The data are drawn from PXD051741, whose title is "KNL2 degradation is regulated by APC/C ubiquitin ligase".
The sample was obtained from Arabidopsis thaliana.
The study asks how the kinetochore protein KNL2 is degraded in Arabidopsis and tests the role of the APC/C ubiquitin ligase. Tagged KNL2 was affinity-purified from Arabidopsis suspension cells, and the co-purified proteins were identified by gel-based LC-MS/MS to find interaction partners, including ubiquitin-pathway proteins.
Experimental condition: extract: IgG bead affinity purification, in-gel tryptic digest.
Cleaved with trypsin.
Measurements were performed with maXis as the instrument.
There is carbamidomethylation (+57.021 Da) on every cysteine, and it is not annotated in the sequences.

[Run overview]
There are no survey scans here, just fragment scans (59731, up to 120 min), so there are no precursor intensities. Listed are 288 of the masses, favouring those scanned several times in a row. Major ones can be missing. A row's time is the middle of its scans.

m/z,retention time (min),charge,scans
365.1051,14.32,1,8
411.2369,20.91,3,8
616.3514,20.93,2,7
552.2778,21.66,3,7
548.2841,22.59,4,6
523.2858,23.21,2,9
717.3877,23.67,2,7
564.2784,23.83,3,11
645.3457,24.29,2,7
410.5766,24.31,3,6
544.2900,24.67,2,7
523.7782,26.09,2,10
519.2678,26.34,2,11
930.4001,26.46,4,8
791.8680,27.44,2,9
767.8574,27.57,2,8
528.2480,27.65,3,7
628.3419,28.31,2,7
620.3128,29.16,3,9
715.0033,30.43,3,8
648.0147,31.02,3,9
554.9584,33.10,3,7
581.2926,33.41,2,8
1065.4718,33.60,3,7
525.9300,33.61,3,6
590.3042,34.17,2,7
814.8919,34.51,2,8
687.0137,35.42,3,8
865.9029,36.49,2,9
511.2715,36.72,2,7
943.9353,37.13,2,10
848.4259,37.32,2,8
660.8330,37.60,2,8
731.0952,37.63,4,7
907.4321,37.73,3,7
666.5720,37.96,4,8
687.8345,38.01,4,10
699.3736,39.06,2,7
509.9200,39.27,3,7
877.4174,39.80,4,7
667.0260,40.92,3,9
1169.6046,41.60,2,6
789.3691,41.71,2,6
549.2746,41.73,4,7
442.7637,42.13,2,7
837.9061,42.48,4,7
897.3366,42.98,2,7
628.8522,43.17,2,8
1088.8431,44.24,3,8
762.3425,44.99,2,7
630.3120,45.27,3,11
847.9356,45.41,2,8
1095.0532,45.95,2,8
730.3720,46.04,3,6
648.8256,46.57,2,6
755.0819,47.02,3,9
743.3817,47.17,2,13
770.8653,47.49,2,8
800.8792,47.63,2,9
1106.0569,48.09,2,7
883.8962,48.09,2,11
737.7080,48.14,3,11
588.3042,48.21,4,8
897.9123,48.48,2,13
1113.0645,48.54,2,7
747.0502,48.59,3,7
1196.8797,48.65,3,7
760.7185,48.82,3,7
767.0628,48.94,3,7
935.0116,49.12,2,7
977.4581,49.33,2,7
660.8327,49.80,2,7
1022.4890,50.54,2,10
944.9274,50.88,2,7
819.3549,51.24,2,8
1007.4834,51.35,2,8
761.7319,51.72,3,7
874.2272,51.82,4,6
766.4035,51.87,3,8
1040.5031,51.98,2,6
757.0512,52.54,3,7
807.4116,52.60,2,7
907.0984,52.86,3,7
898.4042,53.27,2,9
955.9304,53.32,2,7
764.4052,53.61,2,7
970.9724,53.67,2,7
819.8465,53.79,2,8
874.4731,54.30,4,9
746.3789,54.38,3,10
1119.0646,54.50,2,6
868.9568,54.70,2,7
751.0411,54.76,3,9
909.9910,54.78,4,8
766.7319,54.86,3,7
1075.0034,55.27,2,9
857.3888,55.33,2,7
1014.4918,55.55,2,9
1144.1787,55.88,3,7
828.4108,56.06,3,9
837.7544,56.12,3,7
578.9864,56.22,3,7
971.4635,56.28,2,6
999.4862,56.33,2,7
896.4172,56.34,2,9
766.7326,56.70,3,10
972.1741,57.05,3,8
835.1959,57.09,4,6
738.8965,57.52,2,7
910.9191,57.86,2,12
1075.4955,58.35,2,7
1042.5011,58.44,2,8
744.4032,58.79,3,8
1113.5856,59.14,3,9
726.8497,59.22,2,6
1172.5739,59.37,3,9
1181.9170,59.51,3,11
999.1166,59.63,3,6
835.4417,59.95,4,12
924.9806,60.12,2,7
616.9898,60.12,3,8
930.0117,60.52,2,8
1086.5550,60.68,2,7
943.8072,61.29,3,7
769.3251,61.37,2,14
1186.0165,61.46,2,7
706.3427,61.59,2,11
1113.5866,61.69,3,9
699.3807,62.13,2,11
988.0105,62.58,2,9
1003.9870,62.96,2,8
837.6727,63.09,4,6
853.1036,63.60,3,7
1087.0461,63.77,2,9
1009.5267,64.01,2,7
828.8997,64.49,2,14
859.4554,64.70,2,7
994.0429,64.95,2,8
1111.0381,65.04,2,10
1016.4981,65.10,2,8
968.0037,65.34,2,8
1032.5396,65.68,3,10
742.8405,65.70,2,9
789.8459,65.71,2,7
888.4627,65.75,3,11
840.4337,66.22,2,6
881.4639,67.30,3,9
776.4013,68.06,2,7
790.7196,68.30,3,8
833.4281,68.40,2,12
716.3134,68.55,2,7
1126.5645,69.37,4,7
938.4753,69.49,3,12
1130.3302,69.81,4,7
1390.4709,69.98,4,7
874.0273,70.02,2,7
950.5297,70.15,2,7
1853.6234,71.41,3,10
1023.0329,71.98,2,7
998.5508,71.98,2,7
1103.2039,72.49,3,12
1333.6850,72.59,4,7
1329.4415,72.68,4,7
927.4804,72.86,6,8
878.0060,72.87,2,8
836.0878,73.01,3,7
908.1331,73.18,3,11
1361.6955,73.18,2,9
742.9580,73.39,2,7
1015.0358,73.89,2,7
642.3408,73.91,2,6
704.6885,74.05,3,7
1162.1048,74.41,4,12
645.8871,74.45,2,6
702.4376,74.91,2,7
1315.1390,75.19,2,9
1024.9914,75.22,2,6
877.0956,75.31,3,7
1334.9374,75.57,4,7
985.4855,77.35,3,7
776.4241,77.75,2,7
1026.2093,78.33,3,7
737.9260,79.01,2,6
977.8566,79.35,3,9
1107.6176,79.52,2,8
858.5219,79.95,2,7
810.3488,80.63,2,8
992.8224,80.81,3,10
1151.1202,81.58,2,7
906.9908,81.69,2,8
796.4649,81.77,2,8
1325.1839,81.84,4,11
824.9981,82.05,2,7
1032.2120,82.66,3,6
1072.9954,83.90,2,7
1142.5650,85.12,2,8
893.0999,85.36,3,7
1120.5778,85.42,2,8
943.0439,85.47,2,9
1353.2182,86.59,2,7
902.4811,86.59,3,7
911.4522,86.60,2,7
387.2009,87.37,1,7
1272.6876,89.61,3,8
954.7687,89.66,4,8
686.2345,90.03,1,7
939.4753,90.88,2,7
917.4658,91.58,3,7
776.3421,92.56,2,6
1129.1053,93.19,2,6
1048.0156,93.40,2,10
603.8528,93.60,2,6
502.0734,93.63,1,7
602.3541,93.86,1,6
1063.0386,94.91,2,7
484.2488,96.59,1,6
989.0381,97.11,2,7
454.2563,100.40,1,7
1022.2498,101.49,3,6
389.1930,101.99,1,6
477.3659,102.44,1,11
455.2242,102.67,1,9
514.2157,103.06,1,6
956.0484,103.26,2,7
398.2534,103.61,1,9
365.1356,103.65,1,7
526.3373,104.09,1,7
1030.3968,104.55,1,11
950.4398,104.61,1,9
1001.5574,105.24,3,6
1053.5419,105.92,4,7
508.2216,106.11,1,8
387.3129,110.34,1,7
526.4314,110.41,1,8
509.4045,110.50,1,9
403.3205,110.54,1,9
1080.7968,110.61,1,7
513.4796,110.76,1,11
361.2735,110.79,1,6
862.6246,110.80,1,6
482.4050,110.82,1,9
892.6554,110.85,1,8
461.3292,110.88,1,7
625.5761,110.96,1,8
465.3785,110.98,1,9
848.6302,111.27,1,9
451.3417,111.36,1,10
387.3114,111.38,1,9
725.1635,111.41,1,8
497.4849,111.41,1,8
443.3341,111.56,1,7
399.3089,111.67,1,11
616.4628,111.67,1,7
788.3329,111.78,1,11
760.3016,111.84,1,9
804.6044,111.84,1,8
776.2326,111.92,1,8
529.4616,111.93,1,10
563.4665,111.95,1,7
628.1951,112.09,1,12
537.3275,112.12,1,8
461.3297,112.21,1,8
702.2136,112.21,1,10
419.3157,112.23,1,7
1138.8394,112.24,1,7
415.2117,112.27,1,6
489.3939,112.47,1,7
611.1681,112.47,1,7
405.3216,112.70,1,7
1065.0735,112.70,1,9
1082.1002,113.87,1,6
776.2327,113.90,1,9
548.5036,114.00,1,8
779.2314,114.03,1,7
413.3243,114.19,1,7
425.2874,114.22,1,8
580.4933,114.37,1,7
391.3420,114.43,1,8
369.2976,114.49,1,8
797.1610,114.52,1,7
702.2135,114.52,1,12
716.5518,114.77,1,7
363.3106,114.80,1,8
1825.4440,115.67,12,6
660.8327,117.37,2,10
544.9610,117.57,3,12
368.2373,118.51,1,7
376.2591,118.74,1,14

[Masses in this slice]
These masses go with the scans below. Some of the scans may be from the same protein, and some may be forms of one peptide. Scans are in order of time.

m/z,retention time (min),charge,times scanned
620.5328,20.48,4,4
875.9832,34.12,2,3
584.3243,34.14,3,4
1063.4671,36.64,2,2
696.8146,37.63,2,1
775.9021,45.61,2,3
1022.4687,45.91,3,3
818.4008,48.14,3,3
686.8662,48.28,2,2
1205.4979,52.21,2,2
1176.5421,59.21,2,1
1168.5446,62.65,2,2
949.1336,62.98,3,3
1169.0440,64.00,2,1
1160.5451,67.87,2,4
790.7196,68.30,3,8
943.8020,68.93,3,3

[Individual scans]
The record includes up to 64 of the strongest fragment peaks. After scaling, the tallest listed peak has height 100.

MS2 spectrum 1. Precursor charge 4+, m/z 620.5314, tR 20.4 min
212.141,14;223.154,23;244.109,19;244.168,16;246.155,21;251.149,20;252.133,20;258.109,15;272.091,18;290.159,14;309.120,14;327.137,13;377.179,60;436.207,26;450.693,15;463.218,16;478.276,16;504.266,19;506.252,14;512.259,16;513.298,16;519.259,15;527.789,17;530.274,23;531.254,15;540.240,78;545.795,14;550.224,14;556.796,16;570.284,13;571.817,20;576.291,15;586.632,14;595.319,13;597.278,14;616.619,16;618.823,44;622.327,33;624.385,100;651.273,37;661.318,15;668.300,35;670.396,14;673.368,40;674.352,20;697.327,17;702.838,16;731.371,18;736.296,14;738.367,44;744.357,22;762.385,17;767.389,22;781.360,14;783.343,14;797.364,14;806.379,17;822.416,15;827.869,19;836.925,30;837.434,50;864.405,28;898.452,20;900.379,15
Proposed peptide: M[+15.9949]SLRPPESNVHGTM[+15.9949]QNQYSDR [very likely, 90%]
From: hypothetical protein (AXX17_At5g17500, A0A178URH6)
Identified fragments:
540.240,y4
377.179,y3
651.273,y5-NH3
668.300,y5
504.266,b4
702.838,b13-H2O++
661.318,b12++
783.343,y13++

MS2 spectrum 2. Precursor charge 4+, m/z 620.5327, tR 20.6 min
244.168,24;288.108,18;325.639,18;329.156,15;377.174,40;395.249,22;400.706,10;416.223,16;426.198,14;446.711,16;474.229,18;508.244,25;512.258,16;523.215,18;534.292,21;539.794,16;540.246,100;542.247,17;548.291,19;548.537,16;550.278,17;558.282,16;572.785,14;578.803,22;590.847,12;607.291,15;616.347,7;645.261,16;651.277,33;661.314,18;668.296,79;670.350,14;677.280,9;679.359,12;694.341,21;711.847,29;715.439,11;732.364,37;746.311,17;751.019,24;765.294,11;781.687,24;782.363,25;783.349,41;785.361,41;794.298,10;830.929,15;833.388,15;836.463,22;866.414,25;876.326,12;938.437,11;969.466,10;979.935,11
The same precursor as scan 1 and at about the same time. The peaks in common include scan 1's b12++, y3, y4, y5 and y13++.
Proposed peptide: M[+15.9949]SLRPPESNVHGTM[+15.9949]QNQYSDR [very likely, 90%]
From: hypothetical protein (AXX17_At5g17500, A0A178URH6)
Identified fragments:
540.246,y4
668.296,y5
783.349,y13++
785.361,b14++
377.174,y3
651.277,y5-NH3
711.847,b13++
523.215,y4-NH3
661.314,b12++
979.935,y17-NH3++

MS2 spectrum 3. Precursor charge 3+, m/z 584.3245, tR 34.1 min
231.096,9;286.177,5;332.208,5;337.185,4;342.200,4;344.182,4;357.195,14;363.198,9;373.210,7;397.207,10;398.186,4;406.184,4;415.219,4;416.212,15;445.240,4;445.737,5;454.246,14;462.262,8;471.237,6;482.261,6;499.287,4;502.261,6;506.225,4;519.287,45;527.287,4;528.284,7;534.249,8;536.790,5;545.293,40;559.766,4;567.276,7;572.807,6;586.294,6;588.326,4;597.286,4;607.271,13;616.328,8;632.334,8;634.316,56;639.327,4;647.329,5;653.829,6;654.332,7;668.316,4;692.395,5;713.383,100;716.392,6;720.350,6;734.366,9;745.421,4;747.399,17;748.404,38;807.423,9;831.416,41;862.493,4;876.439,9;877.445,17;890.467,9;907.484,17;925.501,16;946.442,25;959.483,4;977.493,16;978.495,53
Proposed peptide: QLKEPIDTIPAPATEK [very likely, 90%]
From: hypothetical protein (AXX17_At5g17500, A0A178URH6)
Identified fragments:
713.383,y7
545.293,y5
907.484,b8-H2O
925.501,b8
454.246,b8-H2O++
357.195,y7++
807.423,b7-NH3
616.328,y6
567.276,internal PAPATE
482.261,b4-NH3
692.395,b6-NH3
499.287,b4
337.185,internal PAPA
527.287,y5-H2O

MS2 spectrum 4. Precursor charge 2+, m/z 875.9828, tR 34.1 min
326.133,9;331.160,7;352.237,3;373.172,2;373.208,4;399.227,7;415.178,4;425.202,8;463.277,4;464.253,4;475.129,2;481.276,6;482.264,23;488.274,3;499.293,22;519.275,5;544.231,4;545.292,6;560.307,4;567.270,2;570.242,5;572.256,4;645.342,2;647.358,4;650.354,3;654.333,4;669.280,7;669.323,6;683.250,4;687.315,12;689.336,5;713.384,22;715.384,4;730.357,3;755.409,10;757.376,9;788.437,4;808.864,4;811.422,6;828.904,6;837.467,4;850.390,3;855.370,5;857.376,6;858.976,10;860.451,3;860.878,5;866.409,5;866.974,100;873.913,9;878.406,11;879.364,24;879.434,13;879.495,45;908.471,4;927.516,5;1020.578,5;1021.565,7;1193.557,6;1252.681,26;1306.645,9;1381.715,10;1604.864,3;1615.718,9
Same neutral mass as scan 3, at another charge and at about the same time. Shared peaks include that scan's b4, y5 and y7.
Proposed peptide: QLKEPIDTIPAPATEK [very likely, 90%]
From: hypothetical protein (AXX17_At5g17500, A0A178URH6)
Identified fragments:
866.974,p-H2O++
1252.681,y12
482.264,b4-NH3
713.384,y7
499.293,b4
755.409,y14++
1381.715,y13
1021.565,b9-NH3
545.292,y5
481.276,b4-H2O
1020.578,b9-H2O
927.516,y9
908.471,b8-NH3
464.253,y9++
1604.864,b15
352.237,b3-H2O

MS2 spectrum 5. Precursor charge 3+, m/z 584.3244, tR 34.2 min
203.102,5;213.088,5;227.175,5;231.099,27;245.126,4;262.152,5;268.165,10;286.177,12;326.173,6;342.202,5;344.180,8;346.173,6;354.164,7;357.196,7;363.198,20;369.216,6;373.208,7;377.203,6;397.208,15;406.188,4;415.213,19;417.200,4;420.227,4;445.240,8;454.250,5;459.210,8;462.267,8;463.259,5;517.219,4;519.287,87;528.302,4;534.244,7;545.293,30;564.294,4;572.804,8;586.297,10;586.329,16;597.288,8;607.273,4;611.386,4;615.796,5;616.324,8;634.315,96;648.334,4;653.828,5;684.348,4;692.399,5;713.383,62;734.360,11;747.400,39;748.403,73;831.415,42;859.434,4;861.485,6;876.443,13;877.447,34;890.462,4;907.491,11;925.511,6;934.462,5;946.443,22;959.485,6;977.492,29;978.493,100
The same precursor as scan 3 and at about the same time. The peaks in common include scan 3's b8, y5, y6, y7 and y7++.
Proposed peptide: QLKEPIDTIPAPATEK [very likely, 90%]
From: hypothetical protein (AXX17_At5g17500, A0A178URH6)
Identified fragments:
713.383,y7
545.293,y5
907.491,b8-H2O
616.324,y6
357.196,y7++
377.203,y3
925.511,b8
692.399,b6-NH3
463.259,b8++
454.250,b8-H2O++

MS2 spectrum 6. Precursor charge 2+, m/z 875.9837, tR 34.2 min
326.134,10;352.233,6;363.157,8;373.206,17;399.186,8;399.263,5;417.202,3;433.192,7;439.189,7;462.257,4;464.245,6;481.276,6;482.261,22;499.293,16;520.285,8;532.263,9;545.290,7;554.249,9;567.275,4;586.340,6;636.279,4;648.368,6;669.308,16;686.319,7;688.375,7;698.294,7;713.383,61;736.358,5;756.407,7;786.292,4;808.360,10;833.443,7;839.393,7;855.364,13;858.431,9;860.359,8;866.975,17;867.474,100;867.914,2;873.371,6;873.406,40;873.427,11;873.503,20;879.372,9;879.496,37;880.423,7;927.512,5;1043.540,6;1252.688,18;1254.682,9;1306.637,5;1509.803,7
Same neutral mass as scan 3, in a different charge state and at about the same time. The peaks in common include that scan's b4, y5 and y7.
Proposed peptide: QLKEPIDTIPAPATEK [very likely, 90%]
From: hypothetical protein (AXX17_At5g17500, A0A178URH6)
Identified fragments:
867.474,p-NH3++
713.383,y7
482.261,b4-NH3
1252.688,y12
866.975,p-H2O++
499.293,b4
399.186,internal PATE
1509.803,y14
545.290,y5
352.233,b3-H2O
481.276,b4-H2O
927.512,y9
567.275,internal PAPATE

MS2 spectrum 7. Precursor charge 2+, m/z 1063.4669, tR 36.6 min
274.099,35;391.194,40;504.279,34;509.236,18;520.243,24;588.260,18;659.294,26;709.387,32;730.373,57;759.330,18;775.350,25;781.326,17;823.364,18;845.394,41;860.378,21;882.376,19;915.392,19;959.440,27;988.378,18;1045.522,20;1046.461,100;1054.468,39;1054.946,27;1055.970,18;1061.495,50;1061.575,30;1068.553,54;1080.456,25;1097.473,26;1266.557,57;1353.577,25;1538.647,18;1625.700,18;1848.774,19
Proposed peptide: DASLNSANSGYSNDPELESR [near certain, 99%]
From: hypothetical protein (AXX17_At5g17500, A0A178URH6)
Identified fragments:
1046.461,y9
730.373,y6
1266.557,y11
845.394,y7
391.194,y3
1054.468,p-H2O++
274.099,b3
504.279,y4
959.440,y8
1054.946,p-NH3++
659.294,b7
1080.456,b11
1353.577,y12
860.378,b9
588.260,b6
1538.647,y14
1625.700,y15

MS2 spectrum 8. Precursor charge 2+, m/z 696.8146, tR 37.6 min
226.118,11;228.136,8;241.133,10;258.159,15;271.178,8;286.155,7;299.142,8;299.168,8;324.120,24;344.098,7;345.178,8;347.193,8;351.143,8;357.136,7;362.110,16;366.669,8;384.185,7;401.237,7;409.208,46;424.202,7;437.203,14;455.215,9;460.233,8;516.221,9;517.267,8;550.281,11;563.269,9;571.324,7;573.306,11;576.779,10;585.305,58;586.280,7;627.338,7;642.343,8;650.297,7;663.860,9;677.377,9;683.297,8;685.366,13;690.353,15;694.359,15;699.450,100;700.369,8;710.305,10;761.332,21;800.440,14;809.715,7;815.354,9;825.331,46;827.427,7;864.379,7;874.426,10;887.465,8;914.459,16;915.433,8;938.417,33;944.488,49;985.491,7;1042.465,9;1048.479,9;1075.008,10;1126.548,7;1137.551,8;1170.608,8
Proposed peptide: EPDLLDM[+15.9949]SEEAK [very likely, 90%]
From: hypothetical protein (AXX17_At5g17500, A0A178URH6)
Identified fragments:
825.331,y7
938.417,y8
324.120,b3-H2O
761.332,y7-CH4SO
437.203,b4-H2O
710.305,y6
455.215,b4
563.269,y5
347.193,y3

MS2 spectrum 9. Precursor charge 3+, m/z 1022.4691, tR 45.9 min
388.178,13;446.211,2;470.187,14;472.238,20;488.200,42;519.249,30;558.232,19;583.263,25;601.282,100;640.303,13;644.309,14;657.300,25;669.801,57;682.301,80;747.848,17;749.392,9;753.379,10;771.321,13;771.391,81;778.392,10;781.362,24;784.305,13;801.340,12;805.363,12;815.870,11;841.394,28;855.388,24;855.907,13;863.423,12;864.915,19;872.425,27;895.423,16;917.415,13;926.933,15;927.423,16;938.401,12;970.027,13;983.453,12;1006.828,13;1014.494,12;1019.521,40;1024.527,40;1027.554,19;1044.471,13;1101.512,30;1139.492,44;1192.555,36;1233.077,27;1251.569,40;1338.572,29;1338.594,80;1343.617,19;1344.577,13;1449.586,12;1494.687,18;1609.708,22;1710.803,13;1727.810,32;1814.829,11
Proposed peptide: EETQIGLTDNNQIDGVSGGNQNVYQEDK [near certain, 99%]
From: hypothetical protein (AXX17_At5g17500, A0A178URH6)
Identified fragments:
601.282,b5
771.391,b7
1338.594,y12
682.301,y5
669.801,y12++
1139.492,y21-NH3++
488.200,b4
1251.569,y11
1727.810,b16
519.249,y4
1101.512,b10
872.425,b8
1233.077,y23++
583.263,b5-H2O
781.362,y6
1609.708,y15
472.238,internal ETQI
1343.617,b12
1494.687,y14
747.848,y14++
895.423,y7
470.187,b4-H2O
917.415,y17-NH3++
1710.803,b16-NH3
640.303,b6-H2O
805.363,y15++
1814.829,b17
753.379,b7-H2O

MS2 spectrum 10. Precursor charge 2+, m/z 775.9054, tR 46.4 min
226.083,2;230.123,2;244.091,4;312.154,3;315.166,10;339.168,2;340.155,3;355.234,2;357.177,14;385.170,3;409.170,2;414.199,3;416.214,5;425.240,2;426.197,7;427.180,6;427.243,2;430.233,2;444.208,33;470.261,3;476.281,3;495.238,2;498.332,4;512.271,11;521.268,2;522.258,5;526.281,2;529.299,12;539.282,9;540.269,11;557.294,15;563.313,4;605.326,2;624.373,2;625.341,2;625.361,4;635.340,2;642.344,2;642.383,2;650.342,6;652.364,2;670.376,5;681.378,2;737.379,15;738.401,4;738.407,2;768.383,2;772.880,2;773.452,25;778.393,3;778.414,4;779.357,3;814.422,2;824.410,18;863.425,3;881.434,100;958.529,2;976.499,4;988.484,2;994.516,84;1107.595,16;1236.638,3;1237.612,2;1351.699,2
Proposed peptide: SLNEILGSSSSLTSR [near certain, 99%]
From: hypothetical protein (AXX17_At5g17500, A0A178URH6)
Identified fragments:
881.434,y9
994.516,y10
444.208,b4
824.410,y8
1107.595,y11
557.294,b5
737.379,y7
357.177,internal LNE
529.299,a5
540.269,b5-NH3
315.166,b3
539.282,b5-H2O
426.197,b4-H2O
650.342,y6
427.180,b4-NH3
416.214,a4
670.376,b6
244.091,internal NE
563.313,y5
976.499,y10-H2O
1236.638,y12
863.425,y9-H2O
476.281,y4
470.261,internal LNEI
642.383,a6
652.364,b6-H2O
339.168,internal LNE-H2O
226.083,internal NE-H2O
988.484,b10
814.422,b8

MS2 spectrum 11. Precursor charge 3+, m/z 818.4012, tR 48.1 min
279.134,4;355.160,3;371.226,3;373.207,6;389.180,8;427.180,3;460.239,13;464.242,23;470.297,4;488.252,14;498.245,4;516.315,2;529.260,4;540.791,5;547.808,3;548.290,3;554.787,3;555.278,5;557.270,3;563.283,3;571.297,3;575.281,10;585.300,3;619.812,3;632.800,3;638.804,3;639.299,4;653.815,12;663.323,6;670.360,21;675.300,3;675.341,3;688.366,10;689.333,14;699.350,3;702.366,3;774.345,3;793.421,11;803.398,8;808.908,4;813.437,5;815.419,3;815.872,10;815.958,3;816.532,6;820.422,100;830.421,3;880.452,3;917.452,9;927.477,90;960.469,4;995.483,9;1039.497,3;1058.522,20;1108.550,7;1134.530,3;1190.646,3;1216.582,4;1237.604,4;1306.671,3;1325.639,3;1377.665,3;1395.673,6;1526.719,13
Proposed peptide: VTELHNVSDLESAMPQEISPEK [near certain, 99%]
From: hypothetical protein (AXX17_At5g17500, A0A178URH6)
Identified fragments:
927.477,y8
464.242,y8++
1058.522,y9
689.333,b13-H2O++
1526.719,b14
460.239,y4
653.815,b12-H2O++
793.421,b7
995.483,b9
1108.550,b10
1395.673,b13
373.207,y3
555.278,internal PQEIS
1237.604,b11
498.245,b9++
1216.582,y11
880.452,b8
554.787,b10++
702.366,y6
830.421,y7
355.160,internal PQE
1377.665,b13-H2O

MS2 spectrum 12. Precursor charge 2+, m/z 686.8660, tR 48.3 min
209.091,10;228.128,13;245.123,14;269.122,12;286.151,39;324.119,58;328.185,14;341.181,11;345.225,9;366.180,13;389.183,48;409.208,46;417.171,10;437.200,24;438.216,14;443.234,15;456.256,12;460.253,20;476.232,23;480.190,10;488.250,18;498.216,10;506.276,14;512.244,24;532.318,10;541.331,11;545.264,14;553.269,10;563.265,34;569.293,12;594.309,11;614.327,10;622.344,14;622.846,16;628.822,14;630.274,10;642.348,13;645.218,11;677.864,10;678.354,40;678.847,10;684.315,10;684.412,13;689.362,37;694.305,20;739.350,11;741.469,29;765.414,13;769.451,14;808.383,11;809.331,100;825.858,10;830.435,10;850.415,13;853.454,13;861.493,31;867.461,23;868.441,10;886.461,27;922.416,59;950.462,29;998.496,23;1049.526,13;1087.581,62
Proposed peptide: ERPELLEMLSR [near certain, 99%]
From: hypothetical protein (AXX17_At5g17500, A0A178URH6)
Identified fragments:
1087.581,y9
678.354,p-NH3++
286.151,b2
861.493,y7
512.244,b4
867.461,b7
998.496,b8
622.846,y10++ isotope
506.276,y4
245.123,y2-NH3
622.344,y10++
366.180,b3-NH3
269.122,b2-NH3
677.864,p-H2O++

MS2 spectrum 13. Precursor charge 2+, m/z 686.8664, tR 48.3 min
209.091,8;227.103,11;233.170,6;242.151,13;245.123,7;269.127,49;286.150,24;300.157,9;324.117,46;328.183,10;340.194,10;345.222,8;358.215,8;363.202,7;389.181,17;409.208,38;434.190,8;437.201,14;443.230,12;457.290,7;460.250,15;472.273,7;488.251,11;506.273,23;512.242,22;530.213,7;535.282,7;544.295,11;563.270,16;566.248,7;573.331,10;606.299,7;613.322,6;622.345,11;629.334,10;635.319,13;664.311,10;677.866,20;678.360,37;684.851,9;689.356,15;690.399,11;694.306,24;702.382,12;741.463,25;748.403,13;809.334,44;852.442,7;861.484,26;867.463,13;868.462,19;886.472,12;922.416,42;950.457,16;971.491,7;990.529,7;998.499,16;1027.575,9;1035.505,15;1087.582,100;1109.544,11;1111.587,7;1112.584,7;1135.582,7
The same precursor as scan 12 and at about the same time. Shared peaks include scan 12's b2, b4, b7, b8, y4, y7, y9 and y10++.
Proposed peptide: ERPELLEMLSR [near certain, 99%]
From: hypothetical protein (AXX17_At5g17500, A0A178URH6)
Identified fragments:
1087.582,y9
269.127,b2-NH3
678.360,p-NH3++
861.484,y7
286.150,b2
506.273,y4
512.242,b4
677.866,p-H2O++
998.499,b8
635.319,y5
867.463,b7
748.403,y6
544.295,y9++
622.345,y10++
1111.587,b9
1112.584,b9 isotope
245.123,y2-NH3
990.529,y8

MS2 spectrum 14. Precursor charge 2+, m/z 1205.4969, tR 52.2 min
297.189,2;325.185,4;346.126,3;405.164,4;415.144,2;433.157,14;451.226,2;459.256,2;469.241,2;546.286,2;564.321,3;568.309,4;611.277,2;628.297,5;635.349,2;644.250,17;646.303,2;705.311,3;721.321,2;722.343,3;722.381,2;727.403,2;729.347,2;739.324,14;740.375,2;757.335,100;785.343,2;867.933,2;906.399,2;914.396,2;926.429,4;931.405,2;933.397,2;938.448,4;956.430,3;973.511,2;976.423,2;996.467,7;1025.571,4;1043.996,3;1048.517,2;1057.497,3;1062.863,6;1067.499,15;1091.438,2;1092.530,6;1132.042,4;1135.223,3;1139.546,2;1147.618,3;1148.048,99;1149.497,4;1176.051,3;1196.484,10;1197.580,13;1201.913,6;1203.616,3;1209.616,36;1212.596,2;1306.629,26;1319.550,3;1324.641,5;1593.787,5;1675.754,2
Proposed peptide: QLTGSEWECPQCDFYNYGR [toss-up, 55%]
From: hypothetical protein (AXX17_At5g17500, A0A178URH6), if the peptide is right
Identified fragments:
1196.484,p-H2O++
325.185,b3-H2O
1319.550,y10
1091.438,b9
914.396,b8-NH3
931.405,b8
785.343,b7-NH3
469.241,b5-H2O

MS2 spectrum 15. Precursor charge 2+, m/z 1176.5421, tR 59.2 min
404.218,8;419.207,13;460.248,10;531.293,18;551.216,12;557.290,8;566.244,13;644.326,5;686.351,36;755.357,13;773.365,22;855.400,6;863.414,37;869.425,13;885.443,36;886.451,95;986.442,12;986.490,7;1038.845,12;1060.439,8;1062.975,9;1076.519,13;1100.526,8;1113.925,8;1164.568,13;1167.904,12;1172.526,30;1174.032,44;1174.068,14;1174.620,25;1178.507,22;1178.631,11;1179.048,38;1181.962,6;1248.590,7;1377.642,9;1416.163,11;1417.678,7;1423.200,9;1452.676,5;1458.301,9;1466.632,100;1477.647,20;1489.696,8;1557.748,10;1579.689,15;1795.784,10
Proposed peptide: NISELSEIPDEDFPSIM[+15.9949]PM[+15.9949]R [very likely, 90%]
From: hypothetical protein (AXX17_At5g17500, A0A178URH6)
Identified fragments:
1466.632,y12
886.451,b8
863.414,y7
773.365,b7
1579.689,y13
869.425,b8-NH3
755.357,b7-H2O
419.207,y3
566.244,y4
1795.784,y15
1062.975,y18++
557.290,b5
644.326,b6

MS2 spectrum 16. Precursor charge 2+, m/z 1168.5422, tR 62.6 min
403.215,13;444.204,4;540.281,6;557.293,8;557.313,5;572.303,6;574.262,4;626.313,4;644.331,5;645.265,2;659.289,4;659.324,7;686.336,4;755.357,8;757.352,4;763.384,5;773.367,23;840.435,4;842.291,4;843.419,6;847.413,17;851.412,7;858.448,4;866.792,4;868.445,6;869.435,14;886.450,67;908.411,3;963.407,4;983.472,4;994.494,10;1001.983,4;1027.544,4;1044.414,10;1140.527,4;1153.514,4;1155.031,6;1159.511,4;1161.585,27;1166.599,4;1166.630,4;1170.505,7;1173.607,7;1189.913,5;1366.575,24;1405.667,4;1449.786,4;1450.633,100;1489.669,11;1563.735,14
Against scan 15, the neutral mass is about 16.00 Da lighter. The peaks in common include that scan's b5, b6, b7 and b8. Moved by the same mass: scan 15's y3 to 403.215, y7 to 847.413, y12 to 1450.633.
Proposed peptide: NISELSEIPDEDFPSIM[+15.9949]PMR [very likely, 90%]
From: hypothetical protein (AXX17_At5g17500, A0A178URH6)
Identified fragments:
1450.633,y12
886.450,b8
773.367,b7
847.413,y7
869.435,b8-NH3
1563.735,y13
403.215,y3
1489.669,b13
994.494,y8
755.357,b7-H2O
557.293,b5
868.445,b8-H2O
644.331,b6
444.204,b4
626.313,b6-H2O

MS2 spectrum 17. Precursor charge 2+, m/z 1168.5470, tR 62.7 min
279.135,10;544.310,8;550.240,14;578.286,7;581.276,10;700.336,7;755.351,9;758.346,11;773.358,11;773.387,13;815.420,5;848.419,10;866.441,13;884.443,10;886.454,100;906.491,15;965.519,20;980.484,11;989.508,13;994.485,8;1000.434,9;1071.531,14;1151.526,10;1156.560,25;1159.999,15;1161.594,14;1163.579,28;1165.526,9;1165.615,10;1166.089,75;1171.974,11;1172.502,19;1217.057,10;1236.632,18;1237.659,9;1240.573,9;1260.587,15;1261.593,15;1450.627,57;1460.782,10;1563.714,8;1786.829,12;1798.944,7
Proposed peptide: NISELSEIPDEDFPSIMPM[+15.9949]R [long shot, 30%] or NISELSEIPDEDFPSIM[+15.9949]PMR [long shot, 30%]
Same sequence; the site is what is uncertain.
From: hypothetical protein (AXX17_At5g17500, A0A178URH6), if the peptide is right
Identified fragments (best match):
886.454,b8
1450.627,y12
550.240,y4
1786.829,b16
773.358,b7
755.351,b7-H2O
1563.714,y13
994.485,y8

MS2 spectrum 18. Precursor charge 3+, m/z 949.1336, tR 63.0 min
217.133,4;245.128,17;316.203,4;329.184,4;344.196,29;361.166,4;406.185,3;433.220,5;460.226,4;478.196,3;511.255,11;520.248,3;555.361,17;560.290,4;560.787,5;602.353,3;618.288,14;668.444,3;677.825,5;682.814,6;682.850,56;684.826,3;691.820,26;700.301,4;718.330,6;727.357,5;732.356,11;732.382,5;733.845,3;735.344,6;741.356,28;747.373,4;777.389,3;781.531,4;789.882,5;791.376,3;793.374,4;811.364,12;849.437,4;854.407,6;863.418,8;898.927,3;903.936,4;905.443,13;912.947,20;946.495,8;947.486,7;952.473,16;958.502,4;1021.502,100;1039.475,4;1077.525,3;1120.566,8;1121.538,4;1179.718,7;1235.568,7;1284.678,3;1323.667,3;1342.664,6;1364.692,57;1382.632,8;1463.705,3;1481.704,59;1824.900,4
Proposed peptide: RFESSQGINTDFVPFVPLPSDM[+15.9949]FAK [very likely, 90%]
From: hypothetical protein (AXX17_At5g17500, A0A178URH6)
Identified fragments:
1021.502,y9
1481.704,b13
1364.692,y12
682.850,y12++
344.196,internal FVP
741.356,b13++
691.820,b12++
912.947,b16++
245.128,internal PF
952.473,b17-H2O++
618.288,b11++
905.443,b8
811.364,y7
732.356,b13-H2O++
511.255,y9++
1382.632,b12
863.418,b15++
1120.566,y10
1235.568,b11
854.407,b15-H2O++
682.814,b12-H2O++
735.344,b6
732.382,y13++
789.882,b14++
560.787,y10++
433.220,b3
1824.900,b16
329.184,internal INT
217.133,internal PF-CO
903.936,b16-H2O++
406.185,y7++
520.248,b4
478.196,internal NTDF
1463.705,b13-H2O

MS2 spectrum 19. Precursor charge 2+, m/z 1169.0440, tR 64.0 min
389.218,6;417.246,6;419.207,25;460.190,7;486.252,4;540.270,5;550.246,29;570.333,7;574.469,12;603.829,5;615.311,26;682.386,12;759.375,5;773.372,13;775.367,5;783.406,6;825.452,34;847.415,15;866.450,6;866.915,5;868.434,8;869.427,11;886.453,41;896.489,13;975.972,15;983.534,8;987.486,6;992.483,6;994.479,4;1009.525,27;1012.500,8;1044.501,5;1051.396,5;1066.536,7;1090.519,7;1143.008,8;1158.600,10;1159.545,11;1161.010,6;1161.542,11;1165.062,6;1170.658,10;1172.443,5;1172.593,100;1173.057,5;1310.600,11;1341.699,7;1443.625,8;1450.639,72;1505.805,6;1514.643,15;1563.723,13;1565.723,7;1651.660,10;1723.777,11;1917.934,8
Proposed peptide: NISELSEIPDEDFPSIMPM[+15.9949]R picked at isotope +1 [very likely, 85%]
From: hypothetical protein (AXX17_At5g17500, A0A178URH6)
Identified fragments:
1450.639,y12
886.453,b8
550.246,y4
419.207,y3
847.415,y7
1563.723,y13
773.372,b7
869.427,b8-NH3
1159.545,p-H2O++
868.434,b8-H2O
540.270,b5-NH3
486.252,y4-CH4SO
994.479,y8

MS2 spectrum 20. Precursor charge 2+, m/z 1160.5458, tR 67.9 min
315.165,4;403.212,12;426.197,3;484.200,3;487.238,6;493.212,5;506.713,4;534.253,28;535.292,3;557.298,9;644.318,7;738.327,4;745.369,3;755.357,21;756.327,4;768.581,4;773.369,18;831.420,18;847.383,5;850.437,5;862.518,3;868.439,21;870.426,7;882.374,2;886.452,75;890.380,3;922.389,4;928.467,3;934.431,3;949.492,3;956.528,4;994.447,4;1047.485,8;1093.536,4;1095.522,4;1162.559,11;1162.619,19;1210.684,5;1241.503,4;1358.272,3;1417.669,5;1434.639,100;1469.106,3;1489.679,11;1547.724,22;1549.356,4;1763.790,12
Relative to scan 16, this peptide measures about 15.99 Da lighter. The peaks in common include scan 16's b5, b6, b7, b8, b13 and y3. Moved by the same mass: that scan's y7 to 831.420, y12 to 1434.639, y13 to 1547.724.
Proposed peptide: NISELSEIPDEDFPSIMPMR [very likely, 90%]
From: hypothetical protein (AXX17_At5g17500, A0A178URH6)
Identified fragments:
1434.639,y12
886.452,b8
534.253,y4
1547.724,y13
868.439,b8-H2O
755.357,b7-H2O
831.420,y7
773.369,b7
403.212,y3
1763.790,y15
1489.679,b13
557.298,b5
644.318,b6
994.447,y17-H2O++
315.165,b3
426.197,b4-H2O
745.369,a7

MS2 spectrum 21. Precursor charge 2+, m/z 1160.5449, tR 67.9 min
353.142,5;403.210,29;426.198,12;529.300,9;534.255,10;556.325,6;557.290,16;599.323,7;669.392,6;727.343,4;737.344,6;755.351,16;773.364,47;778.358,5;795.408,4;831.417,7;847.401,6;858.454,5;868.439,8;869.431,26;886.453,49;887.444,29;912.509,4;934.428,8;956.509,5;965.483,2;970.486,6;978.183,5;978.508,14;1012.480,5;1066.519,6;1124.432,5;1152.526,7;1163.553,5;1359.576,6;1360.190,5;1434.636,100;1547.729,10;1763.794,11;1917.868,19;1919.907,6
Same precursor as scan 20 and at about the same time. Shared peaks include that scan's b7, b8, y3, y4, y7, y12, y13 and y15.
Proposed peptide: NISELSEIPDEDFPSIMPMR [very likely, 90%]
From: hypothetical protein (AXX17_At5g17500, A0A178URH6)
Identified fragments:
1434.636,y12
886.453,b8
773.364,b7
403.210,y3
869.431,b8-NH3
1917.868,b17
557.290,b5
755.351,b7-H2O
426.198,b4-H2O
1763.794,y15
534.255,y4
1547.729,y13
529.300,a5
868.439,b8-H2O
831.417,y7
858.454,a8
965.483,b9-H2O

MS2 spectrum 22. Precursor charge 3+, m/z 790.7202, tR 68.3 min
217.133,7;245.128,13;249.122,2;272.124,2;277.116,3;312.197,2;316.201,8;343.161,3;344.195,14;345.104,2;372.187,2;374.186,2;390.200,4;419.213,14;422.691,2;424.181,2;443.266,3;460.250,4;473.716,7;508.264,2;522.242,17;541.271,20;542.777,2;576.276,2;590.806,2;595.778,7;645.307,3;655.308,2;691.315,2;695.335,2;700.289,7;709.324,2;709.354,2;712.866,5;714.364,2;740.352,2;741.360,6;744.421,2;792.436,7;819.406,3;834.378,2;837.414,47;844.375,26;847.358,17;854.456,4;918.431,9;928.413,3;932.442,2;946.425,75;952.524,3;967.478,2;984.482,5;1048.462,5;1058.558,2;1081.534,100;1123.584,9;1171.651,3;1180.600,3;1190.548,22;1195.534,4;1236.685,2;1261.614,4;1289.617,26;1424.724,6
Proposed peptide: RPEDSDFVPFVPFPPDYFAK [very likely, 90%]
From: hypothetical protein (AXX17_At5g17500, A0A178URH6)
Identified fragments:
1081.534,y9
946.425,b8
837.414,y7
1289.617,b11
1190.548,b10
541.271,y9++
522.242,b9++
847.358,b7
419.213,y7++
344.195,internal FVP
245.128,internal PF
918.431,a8
595.778,b10++
700.289,b6
473.716,b8++
217.133,internal PF-CO
1424.724,y12
712.866,y12++
984.482,y8
1261.614,a11
645.307,b11++
1180.600,y10
819.406,y7-H2O
443.266,internal VPFV
928.413,b8-H2O
590.806,y10++
424.181,b7++
Likely also present: GDVALGNVFFVIDGR/2 at m/z 789.92, with b3 272.124, b4 343.161, y4 460.250, y8 952.524, y10 1123.584

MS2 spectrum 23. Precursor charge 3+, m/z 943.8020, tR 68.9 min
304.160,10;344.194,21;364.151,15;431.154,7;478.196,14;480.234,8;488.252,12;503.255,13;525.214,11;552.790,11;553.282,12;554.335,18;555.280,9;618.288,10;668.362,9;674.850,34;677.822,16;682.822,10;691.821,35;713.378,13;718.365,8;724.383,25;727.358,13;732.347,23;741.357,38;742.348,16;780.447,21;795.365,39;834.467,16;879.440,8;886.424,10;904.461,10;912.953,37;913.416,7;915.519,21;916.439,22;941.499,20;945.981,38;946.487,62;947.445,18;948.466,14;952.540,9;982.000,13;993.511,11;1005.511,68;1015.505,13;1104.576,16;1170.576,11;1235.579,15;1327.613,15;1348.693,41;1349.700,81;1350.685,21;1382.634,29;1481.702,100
Relative to scan 18, this peptide measures about 15.99 Da lighter. Recurring here: scan 18's b11, b11++, b12, b12++, b13, b13++ and b16++. Shifted by that mass, divided by the ion's charge: that scan's y7 to 795.365, y9 to 1005.511, y9++ to 503.255, y10 to 1104.576, y10++ to 552.790.
Proposed peptide: RFESSQGINTDFVPFVPLPSDMFAK [very likely, 90%]
From: hypothetical protein (AXX17_At5g17500, A0A178URH6)
Identified fragments:
1481.702,b13
1005.511,y9
1348.693,y12
795.365,y7
741.357,b13++
912.953,b16++
691.821,b12++
674.850,y12++
1382.634,b12
724.383,y13++
732.347,b13-H2O++
554.335,internal PFVPL
1104.576,y10
1235.579,b11
364.151,internal FES
478.196,internal NTDF
503.255,y9++
552.790,y10++
682.822,b12-H2O++
618.288,b11++

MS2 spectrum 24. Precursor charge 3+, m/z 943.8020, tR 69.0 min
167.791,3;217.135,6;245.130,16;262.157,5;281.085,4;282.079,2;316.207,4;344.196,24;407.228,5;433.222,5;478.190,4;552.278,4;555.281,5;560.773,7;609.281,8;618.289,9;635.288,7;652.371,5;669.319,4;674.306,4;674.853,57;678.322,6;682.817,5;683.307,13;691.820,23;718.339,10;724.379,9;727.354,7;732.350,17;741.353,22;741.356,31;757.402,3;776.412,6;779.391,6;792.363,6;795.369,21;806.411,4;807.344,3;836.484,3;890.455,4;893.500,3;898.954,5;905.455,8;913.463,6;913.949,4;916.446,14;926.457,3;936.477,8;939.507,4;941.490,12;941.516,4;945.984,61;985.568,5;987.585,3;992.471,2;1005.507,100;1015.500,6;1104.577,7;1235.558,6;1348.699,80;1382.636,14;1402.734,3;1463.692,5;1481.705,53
The same precursor as scan 23 and at about the same time. Recurring here: that scan's b12++, b13, b13++, y7, y9, y10, y12 and y12++.
Proposed peptide: RFESSQGINTDFVPFVPLPSDMFAK [very likely, 90%]
From: hypothetical protein (AXX17_At5g17500, A0A178URH6)
Identified fragments:
1005.507,y9
1348.699,y12
674.853,y12++
1481.705,b13
741.356,b13++
344.196,internal FVP
691.820,b12++
795.369,y7
732.350,b13-H2O++
245.130,internal PF
1382.636,b12
683.307,b12-NH3++
618.289,b11++
609.281,b11-H2O++
905.455,b8
560.773,b10++
1104.577,y10
792.363,b7
1235.558,b11
217.135,internal PF-CO
433.222,b3
682.817,b12-H2O++
1463.692,b13-H2O

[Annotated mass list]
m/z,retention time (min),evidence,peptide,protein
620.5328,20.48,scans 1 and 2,M[+15.9949]SLRPPESNVHGTM[+15.9949]QNQYSDR,hypothetical protein (A0A178URH6)
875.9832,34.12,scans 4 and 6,QLKEPIDTIPAPATEK,hypothetical protein (A0A178URH6)
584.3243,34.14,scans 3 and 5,QLKEPIDTIPAPATEK,hypothetical protein (A0A178URH6)
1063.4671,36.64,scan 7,DASLNSANSGYSNDPELESR,hypothetical protein (A0A178URH6)
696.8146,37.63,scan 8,EPDLLDM[+15.9949]SEEAK,hypothetical protein (A0A178URH6)
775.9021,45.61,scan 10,SLNEILGSSSSLTSR,hypothetical protein (A0A178URH6)
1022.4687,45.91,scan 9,EETQIGLTDNNQIDGVSGGNQNVYQEDK,hypothetical protein (A0A178URH6)
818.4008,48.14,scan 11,VTELHNVSDLESAMPQEISPEK,hypothetical protein (A0A178URH6)
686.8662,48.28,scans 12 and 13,ERPELLEMLSR,hypothetical protein (A0A178URH6)
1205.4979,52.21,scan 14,QLTGSEWECPQCDFYNYGR (uncertain),"hypothetical protein (A0A178URH6), if the peptide is right"
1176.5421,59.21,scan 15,NISELSEIPDEDFPSIM[+15.9949]PM[+15.9949]R,hypothetical protein (A0A178URH6)
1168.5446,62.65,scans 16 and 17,NISELSEIPDEDFPSIM[+15.9949]PMR,hypothetical protein (A0A178URH6)
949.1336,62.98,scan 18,RFESSQGINTDFVPFVPLPSDM[+15.9949]FAK,hypothetical protein (A0A178URH6)
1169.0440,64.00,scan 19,NISELSEIPDEDFPSIMPM[+15.9949]R picked at isotope +1,hypothetical protein (A0A178URH6)
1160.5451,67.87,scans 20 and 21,NISELSEIPDEDFPSIMPMR,hypothetical protein (A0A178URH6)
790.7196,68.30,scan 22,RPEDSDFVPFVPFPPDYFAK,hypothetical protein (A0A178URH6)
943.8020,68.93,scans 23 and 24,RFESSQGINTDFVPFVPLPSDMFAK,hypothetical protein (A0A178URH6)

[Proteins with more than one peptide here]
- Scans 1, 2, 3, 4, 5, 6, 7, 8, 9, 10, 11, 12, 13, 15, 16, 18, 19, 20, 21, 22, 23 and 24: 11 peptides of hypothetical protein (AXX17_At5g17500, A0A178URH6). These scans cover residues 142-152, 241-261, 339-358, 443-457, 467-491, 495-522, 552-573, 600-619, 622-637, 674-685 and 698-717 of its 758 residues. Scans 14 and 17 may belong here too.